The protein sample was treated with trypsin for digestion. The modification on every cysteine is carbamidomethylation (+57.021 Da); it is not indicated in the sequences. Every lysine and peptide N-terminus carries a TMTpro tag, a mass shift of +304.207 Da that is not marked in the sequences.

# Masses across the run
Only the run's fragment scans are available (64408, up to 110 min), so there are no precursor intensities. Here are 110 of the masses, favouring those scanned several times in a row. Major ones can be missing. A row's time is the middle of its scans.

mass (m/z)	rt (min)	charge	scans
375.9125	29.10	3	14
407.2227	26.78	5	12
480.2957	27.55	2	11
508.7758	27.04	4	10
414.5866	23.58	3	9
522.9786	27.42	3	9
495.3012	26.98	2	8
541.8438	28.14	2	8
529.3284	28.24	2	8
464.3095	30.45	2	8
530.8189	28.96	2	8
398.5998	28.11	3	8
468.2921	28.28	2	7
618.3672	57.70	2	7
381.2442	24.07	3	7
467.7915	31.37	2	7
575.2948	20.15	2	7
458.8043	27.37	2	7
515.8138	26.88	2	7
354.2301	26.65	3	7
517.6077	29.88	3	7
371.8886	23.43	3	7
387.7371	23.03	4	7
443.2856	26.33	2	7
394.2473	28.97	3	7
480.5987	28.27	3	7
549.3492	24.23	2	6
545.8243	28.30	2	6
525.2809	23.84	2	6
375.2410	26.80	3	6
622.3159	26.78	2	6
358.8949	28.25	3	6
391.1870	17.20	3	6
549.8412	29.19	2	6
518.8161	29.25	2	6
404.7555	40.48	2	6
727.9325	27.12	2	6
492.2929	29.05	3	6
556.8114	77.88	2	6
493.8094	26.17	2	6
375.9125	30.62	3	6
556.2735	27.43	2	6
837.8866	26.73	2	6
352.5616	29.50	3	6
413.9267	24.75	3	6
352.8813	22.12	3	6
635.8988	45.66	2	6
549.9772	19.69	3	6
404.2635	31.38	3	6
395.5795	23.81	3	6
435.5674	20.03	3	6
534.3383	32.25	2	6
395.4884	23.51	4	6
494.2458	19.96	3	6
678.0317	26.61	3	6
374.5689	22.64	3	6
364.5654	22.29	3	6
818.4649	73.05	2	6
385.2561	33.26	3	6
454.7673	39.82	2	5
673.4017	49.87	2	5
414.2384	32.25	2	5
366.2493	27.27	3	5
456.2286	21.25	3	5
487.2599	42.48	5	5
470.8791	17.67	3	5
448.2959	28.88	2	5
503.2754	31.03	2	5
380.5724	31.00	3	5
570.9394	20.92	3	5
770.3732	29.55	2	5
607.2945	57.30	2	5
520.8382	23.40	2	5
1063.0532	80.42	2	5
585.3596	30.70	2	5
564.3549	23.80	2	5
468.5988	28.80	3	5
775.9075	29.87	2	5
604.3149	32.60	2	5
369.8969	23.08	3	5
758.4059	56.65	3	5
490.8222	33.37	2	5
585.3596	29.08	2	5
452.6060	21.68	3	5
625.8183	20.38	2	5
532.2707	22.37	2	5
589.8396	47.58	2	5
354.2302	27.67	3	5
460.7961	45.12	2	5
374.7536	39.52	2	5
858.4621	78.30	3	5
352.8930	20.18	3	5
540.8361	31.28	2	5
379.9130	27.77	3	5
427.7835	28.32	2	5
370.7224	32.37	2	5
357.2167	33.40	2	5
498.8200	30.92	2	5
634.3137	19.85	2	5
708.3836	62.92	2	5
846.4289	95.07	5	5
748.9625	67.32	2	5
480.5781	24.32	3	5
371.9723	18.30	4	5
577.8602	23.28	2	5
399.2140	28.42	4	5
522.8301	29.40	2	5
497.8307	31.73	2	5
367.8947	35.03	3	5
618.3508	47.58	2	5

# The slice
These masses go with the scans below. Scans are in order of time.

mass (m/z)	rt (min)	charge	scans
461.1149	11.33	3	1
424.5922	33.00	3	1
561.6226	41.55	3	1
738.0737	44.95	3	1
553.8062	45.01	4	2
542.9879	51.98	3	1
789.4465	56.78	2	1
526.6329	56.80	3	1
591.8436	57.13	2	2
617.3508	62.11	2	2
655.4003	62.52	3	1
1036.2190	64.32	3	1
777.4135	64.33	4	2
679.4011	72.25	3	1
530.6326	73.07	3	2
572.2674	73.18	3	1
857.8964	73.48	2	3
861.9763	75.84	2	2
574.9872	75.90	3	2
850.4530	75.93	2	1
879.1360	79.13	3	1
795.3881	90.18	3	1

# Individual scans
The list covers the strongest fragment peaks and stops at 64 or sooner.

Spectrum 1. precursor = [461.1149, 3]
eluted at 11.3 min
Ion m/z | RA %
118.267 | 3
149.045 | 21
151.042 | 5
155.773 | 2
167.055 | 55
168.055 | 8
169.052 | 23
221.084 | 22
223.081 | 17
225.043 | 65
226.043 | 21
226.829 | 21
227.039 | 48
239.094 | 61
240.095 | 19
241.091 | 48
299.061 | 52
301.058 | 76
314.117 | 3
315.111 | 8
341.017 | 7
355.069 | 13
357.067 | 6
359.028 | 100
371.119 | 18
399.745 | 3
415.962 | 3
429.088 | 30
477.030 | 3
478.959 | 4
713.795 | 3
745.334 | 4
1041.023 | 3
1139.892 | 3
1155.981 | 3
Top hit: no peptide assigned

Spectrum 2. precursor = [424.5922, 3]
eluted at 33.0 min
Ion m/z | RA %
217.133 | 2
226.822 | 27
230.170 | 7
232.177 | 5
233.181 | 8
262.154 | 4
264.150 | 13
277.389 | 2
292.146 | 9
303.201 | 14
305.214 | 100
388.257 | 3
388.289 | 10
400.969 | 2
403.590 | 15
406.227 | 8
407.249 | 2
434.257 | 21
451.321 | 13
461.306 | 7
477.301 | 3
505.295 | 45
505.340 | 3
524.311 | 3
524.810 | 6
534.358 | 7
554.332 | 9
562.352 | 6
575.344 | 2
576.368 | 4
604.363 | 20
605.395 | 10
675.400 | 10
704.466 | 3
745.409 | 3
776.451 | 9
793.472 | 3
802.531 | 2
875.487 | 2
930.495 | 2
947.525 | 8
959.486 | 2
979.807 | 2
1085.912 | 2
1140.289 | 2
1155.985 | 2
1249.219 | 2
Top hit: no peptide assigned

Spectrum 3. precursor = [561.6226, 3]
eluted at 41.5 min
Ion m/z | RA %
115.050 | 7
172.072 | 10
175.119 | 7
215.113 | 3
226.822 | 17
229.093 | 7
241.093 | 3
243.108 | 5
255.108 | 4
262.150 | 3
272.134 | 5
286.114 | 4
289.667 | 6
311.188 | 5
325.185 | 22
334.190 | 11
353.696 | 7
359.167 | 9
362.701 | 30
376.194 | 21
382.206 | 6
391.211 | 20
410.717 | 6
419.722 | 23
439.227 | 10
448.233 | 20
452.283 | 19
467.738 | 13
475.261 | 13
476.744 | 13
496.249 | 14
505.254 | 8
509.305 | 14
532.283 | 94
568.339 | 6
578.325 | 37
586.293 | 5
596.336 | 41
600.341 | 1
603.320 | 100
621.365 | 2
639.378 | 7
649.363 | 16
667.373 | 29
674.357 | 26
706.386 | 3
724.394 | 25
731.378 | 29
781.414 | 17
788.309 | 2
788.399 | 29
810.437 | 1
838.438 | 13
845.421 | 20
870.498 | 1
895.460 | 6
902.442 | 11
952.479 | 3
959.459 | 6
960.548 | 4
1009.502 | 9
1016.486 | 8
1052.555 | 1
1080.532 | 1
Top hit: FGSAGGGGGGAAGVNSR (near certain, 99%)
Fragment annotation:
  115.05 internal GG
  172.07 internal GGG
  175.12 y(1)
  229.09 internal GGGG
  243.11 internal AGGG
  262.15 y(2)
  359.17 y(3)-NH3
  376.19 y(3)
  452.28 b(1)
  475.26 y(4)
  509.31 b(2)
  532.28 y(5)
  568.34 a(3)
  578.33 b(3)-H2O
  586.29 y(6)-NH3
  596.34 b(3)
  603.32 y(6)
  639.38 a(4)
  649.36 b(4)-H2O
  667.37 b(4)
  674.36 y(7)
  706.39 b(5)-H2O
  724.39 b(5)
  731.38 y(8)
  781.41 b(6)
  788.40 y(9)
  810.44 a(7)
  838.44 b(7)
  845.42 y(10)
  895.46 b(8)
  902.44 y(11)
  952.48 b(9)
  959.46 y(12)
  1009.50 b(10)
  1016.49 y(13)
  1080.53 b(11)

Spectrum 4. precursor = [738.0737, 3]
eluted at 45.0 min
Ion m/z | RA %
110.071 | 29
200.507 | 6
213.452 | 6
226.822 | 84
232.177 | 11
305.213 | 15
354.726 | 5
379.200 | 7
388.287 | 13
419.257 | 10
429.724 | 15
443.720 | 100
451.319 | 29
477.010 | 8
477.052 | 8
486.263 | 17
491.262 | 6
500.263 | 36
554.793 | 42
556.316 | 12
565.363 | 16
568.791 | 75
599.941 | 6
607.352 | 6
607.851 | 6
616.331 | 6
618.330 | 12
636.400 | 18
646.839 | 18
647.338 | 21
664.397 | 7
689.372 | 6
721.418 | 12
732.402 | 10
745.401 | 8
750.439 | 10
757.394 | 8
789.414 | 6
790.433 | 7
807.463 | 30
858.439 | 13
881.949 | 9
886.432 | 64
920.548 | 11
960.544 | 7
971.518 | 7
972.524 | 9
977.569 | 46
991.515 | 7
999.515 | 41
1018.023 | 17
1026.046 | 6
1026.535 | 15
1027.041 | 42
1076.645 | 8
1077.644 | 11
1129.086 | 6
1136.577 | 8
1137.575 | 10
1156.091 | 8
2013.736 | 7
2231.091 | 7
Top hit: GGHSGGEIHVGLGNANK (near certain, 99%)
Fragment annotation:
  110.07 Imm-H
  305.21 intact tag
  379.20 b(6)²⁺
  419.26 b(2)
  443.72 b(7)²⁺
  451.32 y(1)
  491.26 b(8)-H2O²⁺
  500.26 b(8)²⁺
  556.32 b(3)
  565.36 y(2)
  568.79 b(9)²⁺
  607.35 y(9)²⁺
  607.85 y(9)²⁺ M+1
  618.33 b(10)²⁺
  636.40 y(3)
  646.84 b(11)²⁺
  647.34 b(11)²⁺ M+1
  732.40 parent-NH3³⁺
  750.44 y(4)
  757.39 b(6)
  790.43 y(5)-NH3
  807.46 y(5)
  858.44 a(7)
  886.43 b(7)
  920.55 y(6)
  960.54 y(7)-NH3
  971.52 a(8)
  977.57 y(7)
  999.52 b(8)
  1076.65 y(8)
  1136.58 b(9)
  1137.58 b(9) M+1

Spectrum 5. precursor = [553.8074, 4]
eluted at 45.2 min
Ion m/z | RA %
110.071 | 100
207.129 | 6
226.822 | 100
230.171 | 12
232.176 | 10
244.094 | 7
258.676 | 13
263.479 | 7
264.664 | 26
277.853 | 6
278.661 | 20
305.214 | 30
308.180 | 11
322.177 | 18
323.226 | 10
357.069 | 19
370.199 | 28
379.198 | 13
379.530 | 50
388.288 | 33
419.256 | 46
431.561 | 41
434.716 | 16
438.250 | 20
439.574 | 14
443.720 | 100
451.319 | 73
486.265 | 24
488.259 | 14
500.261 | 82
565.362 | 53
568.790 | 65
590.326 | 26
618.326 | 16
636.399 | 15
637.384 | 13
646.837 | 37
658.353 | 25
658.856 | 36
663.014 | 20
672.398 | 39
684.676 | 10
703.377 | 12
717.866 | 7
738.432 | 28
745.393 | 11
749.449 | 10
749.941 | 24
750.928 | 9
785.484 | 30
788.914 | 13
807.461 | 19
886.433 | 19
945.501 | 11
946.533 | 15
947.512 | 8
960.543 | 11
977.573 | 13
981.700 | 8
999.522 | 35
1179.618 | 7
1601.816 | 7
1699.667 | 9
The same neutral mass as scan 4, in a different charge state and at about the same time. Shared peaks include scan 4's b(9)²⁺, b(10)²⁺, b(11)²⁺, y(1), y(2), y(3), y(5) and y(7).
Top hit: GGHSGGEIHVGLGNANK (near certain, 99%)
Fragment annotation:
  110.07 Imm-H
  244.09 internal GGE
  278.66 b(3)²⁺
  305.21 intact tag
  322.18 b(4)²⁺
  379.20 b(6)²⁺
  379.53 b(9)³⁺
  419.26 b(2)
  431.56 b(11)³⁺
  434.72 b(7)-H2O²⁺
  443.72 b(7)²⁺
  451.32 y(1)
  488.26 b(13)³⁺
  500.26 b(8)²⁺
  565.36 y(2)
  568.79 b(9)²⁺
  618.33 b(10)²⁺
  636.40 y(3)
  646.84 b(11)²⁺
  703.38 b(12)²⁺
  788.91 b(14)²⁺
  807.46 y(5)
  886.43 b(7)
  960.54 y(7)-NH3
  977.57 y(7)
  999.52 b(8)

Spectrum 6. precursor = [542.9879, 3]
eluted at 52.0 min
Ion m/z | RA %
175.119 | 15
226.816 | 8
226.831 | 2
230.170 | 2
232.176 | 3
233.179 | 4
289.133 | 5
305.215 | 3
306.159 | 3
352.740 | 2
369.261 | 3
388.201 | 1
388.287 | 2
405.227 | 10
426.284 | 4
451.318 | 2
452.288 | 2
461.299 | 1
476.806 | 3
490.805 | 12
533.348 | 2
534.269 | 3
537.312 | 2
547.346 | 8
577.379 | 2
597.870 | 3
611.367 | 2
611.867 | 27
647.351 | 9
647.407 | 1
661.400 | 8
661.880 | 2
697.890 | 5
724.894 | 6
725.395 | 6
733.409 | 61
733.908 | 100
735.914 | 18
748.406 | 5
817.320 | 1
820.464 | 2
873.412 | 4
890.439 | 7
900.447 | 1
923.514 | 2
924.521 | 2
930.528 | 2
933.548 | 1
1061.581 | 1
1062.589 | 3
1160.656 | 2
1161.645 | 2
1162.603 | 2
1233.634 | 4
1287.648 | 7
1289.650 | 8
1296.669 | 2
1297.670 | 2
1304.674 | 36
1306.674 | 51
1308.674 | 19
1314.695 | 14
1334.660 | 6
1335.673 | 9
Top hit: KNQ[Deamidated]LEVMR (very likely, 95%)
Fragment annotation:
  175.12 y(1)
  289.13 y(2)-NH3
  305.22 intact tag
  306.16 y(2)
  369.26 b(1)²⁺
  388.20 y(3)-NH3
  405.23 y(3)
  426.28 b(2)²⁺
  490.81 b(3)²⁺
  534.27 y(4)
  537.31 parent-NH3³⁺
  547.35 b(4)²⁺
  611.87 b(5)²⁺
  647.35 y(5)
  661.40 b(6)²⁺
  873.41 y(7)-NH3
  890.44 y(7)

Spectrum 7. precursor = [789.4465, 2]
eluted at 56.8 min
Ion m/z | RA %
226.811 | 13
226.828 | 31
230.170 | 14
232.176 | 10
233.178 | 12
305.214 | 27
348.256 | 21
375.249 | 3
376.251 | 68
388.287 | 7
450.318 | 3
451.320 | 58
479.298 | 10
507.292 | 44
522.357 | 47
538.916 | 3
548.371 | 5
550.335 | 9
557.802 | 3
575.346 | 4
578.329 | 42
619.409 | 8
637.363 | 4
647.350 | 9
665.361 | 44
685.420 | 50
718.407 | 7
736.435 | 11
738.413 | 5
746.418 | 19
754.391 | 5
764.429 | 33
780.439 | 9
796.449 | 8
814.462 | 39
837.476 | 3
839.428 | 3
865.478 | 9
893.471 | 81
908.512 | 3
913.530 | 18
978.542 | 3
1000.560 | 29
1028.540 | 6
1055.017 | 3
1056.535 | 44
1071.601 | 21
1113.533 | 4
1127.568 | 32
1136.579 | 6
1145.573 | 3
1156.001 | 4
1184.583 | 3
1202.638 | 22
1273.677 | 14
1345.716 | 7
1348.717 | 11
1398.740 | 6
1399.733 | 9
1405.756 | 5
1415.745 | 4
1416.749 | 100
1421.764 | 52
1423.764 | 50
Top hit: AMASVEYAK (near certain, 99%)
Fragment annotation:
  305.21 intact tag
  348.26 a(1)
  376.25 b(1)
  451.32 y(1)
  479.30 a(2)
  507.29 b(2)
  522.36 y(2)
  550.34 a(3)
  578.33 b(3)
  637.36 a(4)
  647.35 b(4)-H2O
  665.36 b(4)
  685.42 y(3)
  736.44 a(5)
  746.42 b(5)-H2O
  764.43 b(5)
  780.44 parent-H2O²⁺
  796.45 y(4)-H2O
  814.46 y(4)
  865.48 a(6)
  893.47 b(6)
  913.53 y(5)
  1000.56 y(6)
  1028.54 a(7)
  1056.54 b(7)
  1071.60 y(7)
  1127.57 b(8)
  1202.64 y(8)

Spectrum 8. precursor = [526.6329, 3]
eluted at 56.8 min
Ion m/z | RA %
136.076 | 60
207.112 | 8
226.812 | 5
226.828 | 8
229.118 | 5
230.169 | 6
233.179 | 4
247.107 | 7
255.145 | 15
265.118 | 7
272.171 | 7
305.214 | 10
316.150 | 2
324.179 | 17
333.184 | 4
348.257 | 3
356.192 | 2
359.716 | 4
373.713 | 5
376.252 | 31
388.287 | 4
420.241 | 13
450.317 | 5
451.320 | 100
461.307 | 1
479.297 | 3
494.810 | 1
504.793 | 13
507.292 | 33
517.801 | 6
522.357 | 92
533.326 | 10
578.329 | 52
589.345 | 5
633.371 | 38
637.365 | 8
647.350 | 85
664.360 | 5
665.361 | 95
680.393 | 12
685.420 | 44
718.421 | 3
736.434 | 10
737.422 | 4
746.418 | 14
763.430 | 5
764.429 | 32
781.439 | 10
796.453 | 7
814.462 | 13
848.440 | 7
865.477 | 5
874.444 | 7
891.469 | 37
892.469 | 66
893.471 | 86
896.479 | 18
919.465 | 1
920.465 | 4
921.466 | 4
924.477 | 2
Same neutral mass as scan 7, at another charge and at about the same time. Shared peaks include scan 7's b(3), b(4), b(5), b(6), y(1), y(2), y(3) and y(4).
Top hit: AMASVEYAK (near certain, 99%)
Fragment annotation:
  136.08 Imm-Y
  229.12 internal VE
  305.21 intact tag
  316.15 internal SVE
  348.26 a(1)
  376.25 b(1)
  451.32 y(1)
  479.30 a(2)
  507.29 b(2)
  522.36 y(2)
  578.33 b(3)
  637.37 a(4)
  647.35 b(4)-H2O
  665.36 b(4)
  685.42 y(3)
  736.43 a(5)
  746.42 b(5)-H2O
  764.43 b(5)
  796.45 y(4)-H2O
  814.46 y(4)
  865.48 a(6)
  893.47 b(6)

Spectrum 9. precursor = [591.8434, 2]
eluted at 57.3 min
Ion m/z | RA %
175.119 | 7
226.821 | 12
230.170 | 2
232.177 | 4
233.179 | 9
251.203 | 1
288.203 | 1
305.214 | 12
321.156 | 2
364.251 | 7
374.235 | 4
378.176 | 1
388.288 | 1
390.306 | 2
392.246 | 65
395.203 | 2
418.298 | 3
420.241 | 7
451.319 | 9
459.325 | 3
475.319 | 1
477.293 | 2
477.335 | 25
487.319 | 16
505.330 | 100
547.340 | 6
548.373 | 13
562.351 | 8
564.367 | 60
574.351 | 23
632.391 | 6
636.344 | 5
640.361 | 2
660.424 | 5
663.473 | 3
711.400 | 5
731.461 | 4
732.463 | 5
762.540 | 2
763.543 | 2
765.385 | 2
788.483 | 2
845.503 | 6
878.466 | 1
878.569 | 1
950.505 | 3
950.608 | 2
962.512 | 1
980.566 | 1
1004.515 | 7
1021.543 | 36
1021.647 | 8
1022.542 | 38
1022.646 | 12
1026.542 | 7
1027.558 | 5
Top hit: LELQGYR (very likely, 90%)
Fragment annotation:
  175.12 y(1)
  305.21 intact tag
  321.16 y(2)-NH3
  378.18 y(3)-NH3
  390.31 a(1)
  395.20 y(3)
  418.30 b(1)
  547.34 b(2)
  636.34 y(5)
  660.42 b(3)
  765.39 y(6)
  788.48 b(4)
  845.50 b(5)

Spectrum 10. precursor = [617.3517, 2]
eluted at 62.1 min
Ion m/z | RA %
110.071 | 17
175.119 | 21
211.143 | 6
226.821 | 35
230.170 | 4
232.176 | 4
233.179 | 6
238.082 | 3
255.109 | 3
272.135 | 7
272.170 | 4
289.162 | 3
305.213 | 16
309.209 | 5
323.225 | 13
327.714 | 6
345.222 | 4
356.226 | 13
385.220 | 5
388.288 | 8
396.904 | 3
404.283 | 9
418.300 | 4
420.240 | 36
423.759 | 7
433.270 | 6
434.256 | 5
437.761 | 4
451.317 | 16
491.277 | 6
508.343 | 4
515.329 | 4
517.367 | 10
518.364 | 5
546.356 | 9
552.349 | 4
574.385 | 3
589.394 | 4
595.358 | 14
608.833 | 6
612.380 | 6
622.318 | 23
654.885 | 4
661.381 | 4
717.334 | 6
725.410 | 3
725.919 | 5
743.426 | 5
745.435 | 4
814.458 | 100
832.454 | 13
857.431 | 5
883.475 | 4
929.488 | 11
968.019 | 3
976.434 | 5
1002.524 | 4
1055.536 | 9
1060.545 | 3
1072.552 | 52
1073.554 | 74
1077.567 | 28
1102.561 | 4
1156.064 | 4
Top hit: N[Deamidated]AMPLLNR (near certain, 99%)
Fragment annotation:
  175.12 y(1)
  272.14 y(2)-NH3
  289.16 y(2)
  305.21 intact tag
  385.22 y(3)-NH3
  420.24 b(1)
  491.28 b(2)
  515.33 y(4)
  595.36 y(5)-NH3
  608.83 parent-NH3²⁺
  612.38 y(5)
  622.32 b(3)
  743.43 y(6)
  814.46 y(7)
  832.45 b(5)

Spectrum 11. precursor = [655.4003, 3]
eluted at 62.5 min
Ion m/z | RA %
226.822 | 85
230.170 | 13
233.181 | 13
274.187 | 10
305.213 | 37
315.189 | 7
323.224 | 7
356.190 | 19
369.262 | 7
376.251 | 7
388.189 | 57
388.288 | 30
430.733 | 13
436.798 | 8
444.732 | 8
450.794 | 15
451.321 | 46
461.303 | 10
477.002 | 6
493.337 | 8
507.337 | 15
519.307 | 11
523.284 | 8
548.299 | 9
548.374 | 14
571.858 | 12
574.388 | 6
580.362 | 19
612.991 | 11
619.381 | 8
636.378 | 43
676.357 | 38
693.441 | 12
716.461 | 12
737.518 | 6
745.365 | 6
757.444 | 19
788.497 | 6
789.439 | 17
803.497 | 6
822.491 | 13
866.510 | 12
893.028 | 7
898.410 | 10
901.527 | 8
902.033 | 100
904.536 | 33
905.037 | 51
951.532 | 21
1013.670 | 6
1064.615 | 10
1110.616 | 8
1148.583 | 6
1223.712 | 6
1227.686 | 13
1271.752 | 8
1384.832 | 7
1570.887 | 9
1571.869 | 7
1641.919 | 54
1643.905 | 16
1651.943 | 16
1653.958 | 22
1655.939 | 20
Top hit: KYIEEIEK (near certain, 99%)
Fragment annotation:
  305.21 intact tag
  369.26 b(1)²⁺
  450.79 b(2)²⁺
  451.32 y(1)
  507.34 b(3)²⁺
  571.86 b(4)²⁺
  580.36 y(2)
  636.38 b(5)²⁺
  693.44 y(3)
  737.52 b(1)
  757.44 b(7)²⁺
  822.49 y(4)
  951.53 y(5)
  1013.67 b(3)
  1064.62 y(6)
  1227.69 y(7)
  1271.75 b(5)
  1384.83 b(6)

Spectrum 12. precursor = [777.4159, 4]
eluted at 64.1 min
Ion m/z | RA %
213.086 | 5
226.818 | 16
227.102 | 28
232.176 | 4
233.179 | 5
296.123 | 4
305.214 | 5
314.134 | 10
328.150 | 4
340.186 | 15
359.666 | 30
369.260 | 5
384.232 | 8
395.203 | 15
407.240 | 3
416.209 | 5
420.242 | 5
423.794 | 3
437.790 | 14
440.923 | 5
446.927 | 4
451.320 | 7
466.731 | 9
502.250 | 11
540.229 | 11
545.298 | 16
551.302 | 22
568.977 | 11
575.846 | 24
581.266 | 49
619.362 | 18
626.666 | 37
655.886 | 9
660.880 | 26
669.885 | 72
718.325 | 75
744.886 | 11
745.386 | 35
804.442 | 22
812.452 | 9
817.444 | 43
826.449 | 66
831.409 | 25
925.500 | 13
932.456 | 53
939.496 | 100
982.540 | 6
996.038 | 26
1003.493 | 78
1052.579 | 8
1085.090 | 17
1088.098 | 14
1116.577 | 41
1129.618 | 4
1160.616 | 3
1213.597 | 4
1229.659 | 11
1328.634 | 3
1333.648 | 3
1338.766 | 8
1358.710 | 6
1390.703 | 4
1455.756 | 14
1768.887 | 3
Top hit: KHFESTPDTPEIIATIHGEGYR (near certain, 99%)
Fragment annotation:
  213.09 internal PD
  227.10 internal PE
  296.12 internal TPD-H2O
  305.21 intact tag
  314.13 internal TPD
  328.15 internal TPE
  340.19 internal PEI
  359.67 y(6)²⁺
  369.26 b(1)²⁺
  384.23 b(4)³⁺
  395.20 y(3)
  416.21 y(7)²⁺
  437.79 b(2)²⁺
  446.93 b(6)³⁺
  466.73 y(8)²⁺
  502.25 y(9)²⁺
  540.23 internal PDTPE
  551.30 b(9)³⁺
  575.85 b(4)²⁺
  581.27 y(5)
  619.36 b(5)²⁺
  626.67 b(11)³⁺
  660.88 b(6)-H2O²⁺
  669.89 b(6)²⁺
  718.33 y(6)
  817.44 b(9)-H2O²⁺
  826.45 b(9)²⁺
  831.41 y(7)
  932.46 y(8)
  939.50 b(11)²⁺
  996.04 b(12)²⁺
  1003.49 y(9)
  1052.58 b(13)²⁺
  1088.10 b(14)²⁺
  1116.58 y(10)
  1129.62 b(15)-H2O²⁺
  1229.66 y(11)
  1338.77 b(6)
  1358.71 y(12)
  1455.76 y(13)
  1768.89 y(16)

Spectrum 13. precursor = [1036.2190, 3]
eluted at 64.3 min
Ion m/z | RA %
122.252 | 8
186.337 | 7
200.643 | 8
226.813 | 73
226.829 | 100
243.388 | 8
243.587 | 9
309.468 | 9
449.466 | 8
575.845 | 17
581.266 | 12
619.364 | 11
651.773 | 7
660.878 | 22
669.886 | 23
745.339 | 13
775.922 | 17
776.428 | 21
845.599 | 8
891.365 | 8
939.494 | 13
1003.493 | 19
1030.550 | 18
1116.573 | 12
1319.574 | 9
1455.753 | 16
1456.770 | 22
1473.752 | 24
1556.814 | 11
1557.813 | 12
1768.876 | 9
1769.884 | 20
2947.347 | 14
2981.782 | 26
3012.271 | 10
The same neutral mass as scan 12, in a different charge state and at about the same time. The peaks in common include scan 12's b(5)²⁺, b(6)²⁺, b(11)²⁺, y(5), y(9), y(10), y(13) and y(16).
Top hit: KHFESTPDTPEIIATIHGEGYR (very likely, 90%)
Fragment annotation:
  575.85 b(4)²⁺
  581.27 y(5)
  619.36 b(5)²⁺
  660.88 b(6)-H2O²⁺
  669.89 b(6)²⁺
  775.92 b(8)²⁺
  776.43 b(8)²⁺ M+1
  939.49 b(11)²⁺
  1003.49 y(9)
  1030.55 parent-NH3³⁺
  1116.57 y(10)
  1455.75 y(13)
  1556.81 y(14)
  1557.81 y(14) M+1
  1768.88 y(16)

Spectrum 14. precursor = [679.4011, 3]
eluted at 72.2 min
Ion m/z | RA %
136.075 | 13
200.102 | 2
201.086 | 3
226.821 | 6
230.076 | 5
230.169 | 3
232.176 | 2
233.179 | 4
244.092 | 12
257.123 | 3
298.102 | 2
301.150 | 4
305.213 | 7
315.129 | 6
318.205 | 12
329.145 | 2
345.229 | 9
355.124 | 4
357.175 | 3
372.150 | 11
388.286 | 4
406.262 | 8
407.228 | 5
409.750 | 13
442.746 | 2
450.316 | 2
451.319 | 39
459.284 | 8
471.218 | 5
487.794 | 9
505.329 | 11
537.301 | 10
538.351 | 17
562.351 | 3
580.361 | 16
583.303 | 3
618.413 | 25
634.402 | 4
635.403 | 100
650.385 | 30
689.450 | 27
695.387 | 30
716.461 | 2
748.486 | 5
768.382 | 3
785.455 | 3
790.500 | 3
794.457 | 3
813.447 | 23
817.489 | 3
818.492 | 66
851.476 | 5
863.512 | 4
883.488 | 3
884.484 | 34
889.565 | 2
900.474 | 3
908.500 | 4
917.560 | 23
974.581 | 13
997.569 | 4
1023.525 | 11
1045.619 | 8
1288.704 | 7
Top hit: TVLAEVGAQDIPSK (near certain, 99%)
Fragment annotation:
  200.10 internal AQ
  201.09 internal AE
  244.09 internal QD
  257.12 internal GAQ
  305.21 intact tag
  315.13 internal AQD
  318.21 y(3)²⁺
  357.18 internal QDI
  372.15 internal GAQD
  406.26 b(1)
  451.32 y(1)
  505.33 b(2)
  538.35 y(2)
  618.41 b(3)
  635.40 y(3)
  689.45 b(4)
  748.49 y(4)
  790.50 a(5)
  818.49 b(5)
  863.51 y(5)
  889.57 a(6)
  917.56 b(6)
  974.58 b(7)
  1045.62 b(8)
  1288.70 b(10)

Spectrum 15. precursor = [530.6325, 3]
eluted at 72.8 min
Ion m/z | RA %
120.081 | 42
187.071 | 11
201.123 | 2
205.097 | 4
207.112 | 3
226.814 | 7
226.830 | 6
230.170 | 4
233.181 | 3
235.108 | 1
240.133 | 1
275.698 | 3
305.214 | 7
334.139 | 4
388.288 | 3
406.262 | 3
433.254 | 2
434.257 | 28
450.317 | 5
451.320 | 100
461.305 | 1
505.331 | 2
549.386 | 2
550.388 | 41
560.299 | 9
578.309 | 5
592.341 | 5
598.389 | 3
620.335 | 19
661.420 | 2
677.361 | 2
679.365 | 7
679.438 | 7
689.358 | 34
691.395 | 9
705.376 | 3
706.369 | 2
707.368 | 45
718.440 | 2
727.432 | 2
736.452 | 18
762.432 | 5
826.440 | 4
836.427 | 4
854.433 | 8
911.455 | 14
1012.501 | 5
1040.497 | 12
Top hit: EWSFGEVK (near certain, 99%)
Fragment annotation:
  120.08 Imm-F
  187.07 internal GE
  205.10 internal FG
  207.11 internal SF-CO
  235.11 internal SF
  275.70 y(2)²⁺
  305.21 intact tag
  334.14 internal FGE
  406.26 a(1)
  433.25 y(5)-H2O²⁺
  434.26 b(1)
  451.32 y(1)
  550.39 y(2)
  592.34 a(2)
  620.34 b(2)
  661.42 y(3)-H2O
  689.36 b(3)-H2O
  707.37 b(3)
  718.44 y(4)-H2O
  736.45 y(4)
  826.44 a(4)
  836.43 b(4)-H2O
  854.43 b(4)
  911.46 b(5)
  1012.50 a(6)
  1040.50 b(6)

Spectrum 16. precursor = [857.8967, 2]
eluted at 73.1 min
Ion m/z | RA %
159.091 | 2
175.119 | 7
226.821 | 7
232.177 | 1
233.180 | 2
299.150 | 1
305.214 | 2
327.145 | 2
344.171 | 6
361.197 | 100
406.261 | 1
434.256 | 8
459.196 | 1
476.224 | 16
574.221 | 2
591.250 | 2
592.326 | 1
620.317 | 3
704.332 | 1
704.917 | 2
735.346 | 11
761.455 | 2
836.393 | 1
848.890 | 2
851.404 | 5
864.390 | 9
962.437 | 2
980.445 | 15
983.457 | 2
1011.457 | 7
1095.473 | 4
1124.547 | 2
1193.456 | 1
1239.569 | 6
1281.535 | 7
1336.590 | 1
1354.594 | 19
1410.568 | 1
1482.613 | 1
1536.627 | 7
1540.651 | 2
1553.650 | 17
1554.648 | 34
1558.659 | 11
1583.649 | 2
Top hit: EGEDEFLDDWR (near certain, 99%)
Fragment annotation:
  159.09 Imm-W
  175.12 y(1)
  305.21 intact tag
  344.17 y(2)-NH3
  361.20 y(2)
  406.26 a(1)
  434.26 b(1)
  459.20 y(3)-NH3
  476.22 y(3)
  574.22 y(4)-NH3
  591.25 y(4)
  592.33 a(3)
  620.32 b(3)
  704.33 y(5)
  735.35 b(4)
  836.39 a(5)
  848.89 parent-H2O²⁺
  851.40 y(6)
  864.39 b(5)
  962.44 y(7)-H2O
  980.45 y(7)
  983.46 a(6)
  1011.46 b(6)
  1095.47 y(8)
  1124.55 b(7)
  1239.57 b(8)
  1281.54 y(10)
  1336.59 b(9)-H2O
  1354.59 b(9)

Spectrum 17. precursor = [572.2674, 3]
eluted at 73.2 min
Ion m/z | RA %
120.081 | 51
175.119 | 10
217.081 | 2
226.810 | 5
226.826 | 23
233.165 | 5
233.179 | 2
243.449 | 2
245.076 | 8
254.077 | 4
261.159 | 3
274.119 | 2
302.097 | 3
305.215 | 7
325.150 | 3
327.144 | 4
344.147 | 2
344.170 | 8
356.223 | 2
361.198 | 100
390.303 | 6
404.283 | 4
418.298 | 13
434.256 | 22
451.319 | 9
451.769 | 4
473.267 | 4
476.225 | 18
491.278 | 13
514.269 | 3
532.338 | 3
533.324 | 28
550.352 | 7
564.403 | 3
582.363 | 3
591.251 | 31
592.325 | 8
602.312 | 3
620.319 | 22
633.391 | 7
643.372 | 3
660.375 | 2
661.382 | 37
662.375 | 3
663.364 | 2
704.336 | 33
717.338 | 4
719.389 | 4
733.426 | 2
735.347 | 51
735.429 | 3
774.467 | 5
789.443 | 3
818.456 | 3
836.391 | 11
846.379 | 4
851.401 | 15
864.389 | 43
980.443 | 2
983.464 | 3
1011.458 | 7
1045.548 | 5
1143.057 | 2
Same neutral mass as scan 16, in a different charge state and at about the same time. Recurring here: that scan's b(6), y(1), y(2), y(3), y(4), y(5), y(6) and y(7).
Top hit: EGEDEFLDDWR (near certain, 99%)
Fragment annotation:
  120.08 Imm-F
  175.12 y(1)
  217.08 internal ED-CO
  233.17 internal FL-CO
  245.08 internal ED
  261.16 internal FL
  302.10 internal GED
  305.22 intact tag
  344.15 internal LDD
  344.17 y(2)-NH3
  361.20 y(2)
  434.26 b(1)
  473.27 b(2)-H2O
  476.23 y(3)
  491.28 b(2)
  591.25 y(4)
  592.33 a(3)
  602.31 b(3)-H2O
  620.32 b(3)
  704.34 y(5)
  717.34 b(4)-H2O
  735.35 b(4)
  836.39 a(5)
  846.38 b(5)-H2O
  851.40 y(6)
  864.39 b(5)
  980.44 y(7)
  983.46 a(6)
  1011.46 b(6)

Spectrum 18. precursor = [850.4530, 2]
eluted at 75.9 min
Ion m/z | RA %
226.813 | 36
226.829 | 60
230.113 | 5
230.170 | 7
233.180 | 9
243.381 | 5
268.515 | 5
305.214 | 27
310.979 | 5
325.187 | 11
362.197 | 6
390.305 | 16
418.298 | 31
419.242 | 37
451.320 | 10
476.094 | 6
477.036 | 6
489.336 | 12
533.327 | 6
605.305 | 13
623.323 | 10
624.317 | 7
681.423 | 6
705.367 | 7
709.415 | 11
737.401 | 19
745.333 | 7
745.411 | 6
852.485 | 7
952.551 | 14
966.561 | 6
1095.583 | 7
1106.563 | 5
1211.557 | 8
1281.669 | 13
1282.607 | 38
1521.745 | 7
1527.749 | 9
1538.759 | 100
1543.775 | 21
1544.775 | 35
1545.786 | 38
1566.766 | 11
Top hit: IAGYSLGEADMLR (near certain, 99%)
Fragment annotation:
  305.21 intact tag
  390.31 a(1)
  418.30 b(1)
  419.24 y(3)
  489.34 b(2)
  605.31 y(5)
  681.42 a(4)
  709.42 b(4)
  966.56 b(7)
  1095.58 b(8)
  1211.56 y(11)
  1281.67 b(10)
  1282.61 y(12)

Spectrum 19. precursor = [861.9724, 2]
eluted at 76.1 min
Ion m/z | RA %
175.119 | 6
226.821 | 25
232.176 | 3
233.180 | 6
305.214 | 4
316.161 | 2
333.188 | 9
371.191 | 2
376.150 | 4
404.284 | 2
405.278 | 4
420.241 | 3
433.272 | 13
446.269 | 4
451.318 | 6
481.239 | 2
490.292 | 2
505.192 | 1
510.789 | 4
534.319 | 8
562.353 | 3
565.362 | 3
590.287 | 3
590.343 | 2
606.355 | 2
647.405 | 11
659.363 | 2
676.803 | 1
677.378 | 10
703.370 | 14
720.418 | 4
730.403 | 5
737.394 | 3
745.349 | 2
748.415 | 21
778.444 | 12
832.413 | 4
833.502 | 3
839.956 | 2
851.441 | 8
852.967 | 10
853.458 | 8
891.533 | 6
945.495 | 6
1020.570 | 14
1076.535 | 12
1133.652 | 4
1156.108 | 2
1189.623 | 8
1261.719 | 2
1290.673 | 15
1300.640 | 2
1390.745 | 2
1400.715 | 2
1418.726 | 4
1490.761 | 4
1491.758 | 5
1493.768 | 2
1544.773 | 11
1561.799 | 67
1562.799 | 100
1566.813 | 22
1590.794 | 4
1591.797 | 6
Top hit: QTLMLELQEASR (near certain, 99%)
Fragment annotation:
  175.12 y(1)
  305.21 intact tag
  316.16 y(3)-NH3
  333.19 y(3)
  371.19 internal ELQ
  405.28 a(1)
  433.27 b(1)
  534.32 b(2)
  590.29 y(5)
  647.41 b(3)
  703.37 y(6)
  778.44 b(4)
  832.41 y(7)
  852.97 parent-H2O²⁺
  853.46 parent-NH3²⁺
  891.53 b(5)
  945.50 y(8)
  1020.57 b(6)
  1076.54 y(9)
  1133.65 b(7)
  1189.62 y(10)
  1261.72 b(8)
  1290.67 y(11)
  1390.75 b(9)

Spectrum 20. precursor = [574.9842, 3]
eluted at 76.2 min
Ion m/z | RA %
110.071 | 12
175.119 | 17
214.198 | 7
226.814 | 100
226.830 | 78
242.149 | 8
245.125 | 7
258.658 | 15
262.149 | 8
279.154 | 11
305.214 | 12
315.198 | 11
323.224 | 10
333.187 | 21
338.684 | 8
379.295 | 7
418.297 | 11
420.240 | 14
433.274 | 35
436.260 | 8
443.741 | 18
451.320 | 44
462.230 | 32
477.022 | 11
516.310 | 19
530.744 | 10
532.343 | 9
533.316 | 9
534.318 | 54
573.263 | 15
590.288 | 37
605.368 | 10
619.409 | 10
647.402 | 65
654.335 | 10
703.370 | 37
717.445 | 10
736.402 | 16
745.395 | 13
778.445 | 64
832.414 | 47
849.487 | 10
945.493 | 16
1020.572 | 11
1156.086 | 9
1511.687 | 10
The same neutral mass as scan 19, at another charge and at about the same time. Recurring here: scan 19's b(4), b(6), y(1), y(3), y(5), y(6), y(7) and y(8).
Top hit: QTLMLELQEASR (near certain, 99%)
Fragment annotation:
  175.12 y(1)
  242.15 internal LQ
  245.13 y(2)-NH3
  262.15 y(2)
  305.21 intact tag
  333.19 y(3)
  433.27 b(1)
  462.23 y(4)
  516.31 b(2)-H2O
  534.32 b(2)
  573.26 y(5)-NH3
  590.29 y(5)
  619.41 a(3)
  647.40 b(3)
  703.37 y(6)
  778.45 b(4)
  832.41 y(7)
  945.49 y(8)
  1020.57 b(6)

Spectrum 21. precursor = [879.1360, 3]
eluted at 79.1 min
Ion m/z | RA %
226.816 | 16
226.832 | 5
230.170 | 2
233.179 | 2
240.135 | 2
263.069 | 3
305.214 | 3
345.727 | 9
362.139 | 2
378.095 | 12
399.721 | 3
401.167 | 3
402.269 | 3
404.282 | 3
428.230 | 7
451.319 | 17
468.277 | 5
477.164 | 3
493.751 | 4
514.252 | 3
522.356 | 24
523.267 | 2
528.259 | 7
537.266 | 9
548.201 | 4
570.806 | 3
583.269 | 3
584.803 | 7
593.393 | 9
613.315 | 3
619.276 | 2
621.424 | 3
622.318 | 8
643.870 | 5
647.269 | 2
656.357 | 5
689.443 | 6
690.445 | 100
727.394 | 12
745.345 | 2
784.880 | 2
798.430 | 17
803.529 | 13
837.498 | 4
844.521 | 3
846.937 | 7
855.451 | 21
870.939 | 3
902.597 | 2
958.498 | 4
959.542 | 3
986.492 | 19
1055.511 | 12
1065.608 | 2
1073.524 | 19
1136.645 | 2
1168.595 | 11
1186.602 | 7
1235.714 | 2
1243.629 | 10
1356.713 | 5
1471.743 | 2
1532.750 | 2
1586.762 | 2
Top hit: YSTAAGMSIGIDDM[Oxidation]VIPAAK (near certain, 99%)
Fragment annotation:
  240.14 internal PAA
  263.07 internal DM[Oxidation]
  305.21 intact tag
  345.73 y(4)²⁺
  362.14 internal DM[Oxidation]V
  378.10 internal DDM[Oxidation]
  401.17 internal GIDD
  402.27 y(5)²⁺
  451.32 y(1)
  468.28 b(1)
  477.16 internal DDM[Oxidation]V
  522.36 y(2)
  593.39 y(3)
  656.36 b(3)
  690.45 y(4)
  727.39 b(4)
  798.43 b(5)
  803.53 y(5)
  855.45 b(6)
  902.60 y(6)
  958.50 a(7)
  986.49 b(7)
  1055.51 b(8)-H2O
  1073.52 b(8)
  1168.60 b(9)-H2O
  1186.60 b(9)
  1243.63 b(10)
  1356.71 b(11)
  1471.74 b(12)
  1586.76 b(13)

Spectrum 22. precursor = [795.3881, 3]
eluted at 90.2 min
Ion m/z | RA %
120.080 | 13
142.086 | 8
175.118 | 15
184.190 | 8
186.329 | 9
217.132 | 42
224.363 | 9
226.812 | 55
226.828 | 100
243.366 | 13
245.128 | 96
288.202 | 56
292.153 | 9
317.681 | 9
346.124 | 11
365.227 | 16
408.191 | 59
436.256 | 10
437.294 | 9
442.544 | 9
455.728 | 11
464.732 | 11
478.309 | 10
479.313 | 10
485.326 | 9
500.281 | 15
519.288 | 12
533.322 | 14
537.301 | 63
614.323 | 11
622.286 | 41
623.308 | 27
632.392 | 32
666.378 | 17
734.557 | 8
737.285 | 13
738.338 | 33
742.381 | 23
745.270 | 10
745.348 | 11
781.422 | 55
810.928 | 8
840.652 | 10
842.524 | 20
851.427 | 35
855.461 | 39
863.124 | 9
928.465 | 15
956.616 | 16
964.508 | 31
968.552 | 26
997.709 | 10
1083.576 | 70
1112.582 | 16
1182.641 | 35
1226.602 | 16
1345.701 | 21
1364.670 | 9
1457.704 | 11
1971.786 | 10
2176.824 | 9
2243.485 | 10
Top hit: MTPFM[Oxidation]TEDFLLDTEFAR (near certain, 99%)
Fragment annotation:
  120.08 Imm-F
  175.12 y(1)
  346.12 internal TED
  436.26 b(1)
  519.29 b(2)-H2O
  537.30 b(2)
  623.31 y(5)
  738.34 y(6)
  781.42 b(4)
  851.43 y(7)
  928.47 b(5)
  964.51 y(8)
  1226.60 y(10)

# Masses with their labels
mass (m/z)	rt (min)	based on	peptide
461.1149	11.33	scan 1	unassigned
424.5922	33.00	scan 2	unassigned
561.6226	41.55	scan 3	FGSAGGGGGGAAGVNSR
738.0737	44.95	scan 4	GGHSGGEIHVGLGNANK
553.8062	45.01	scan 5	GGHSGGEIHVGLGNANK
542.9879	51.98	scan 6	KNQ[Deamidated]LEVMR
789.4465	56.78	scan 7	AMASVEYAK
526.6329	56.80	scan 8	AMASVEYAK
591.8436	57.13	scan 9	LELQGYR
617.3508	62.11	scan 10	N[Deamidated]AMPLLNR
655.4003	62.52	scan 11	KYIEEIEK
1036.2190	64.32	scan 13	KHFESTPDTPEIIATIHGEGYR
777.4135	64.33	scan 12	KHFESTPDTPEIIATIHGEGYR
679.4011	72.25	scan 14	TVLAEVGAQDIPSK
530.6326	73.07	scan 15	EWSFGEVK
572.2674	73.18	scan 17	EGEDEFLDDWR
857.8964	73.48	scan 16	EGEDEFLDDWR
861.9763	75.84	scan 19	QTLMLELQEASR
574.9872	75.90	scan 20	QTLMLELQEASR
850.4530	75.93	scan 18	IAGYSLGEADMLR
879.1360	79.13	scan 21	YSTAAGMSIGIDDM[Oxidation]VIPAAK
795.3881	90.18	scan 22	MTPFM[Oxidation]TEDFLLDTEFAR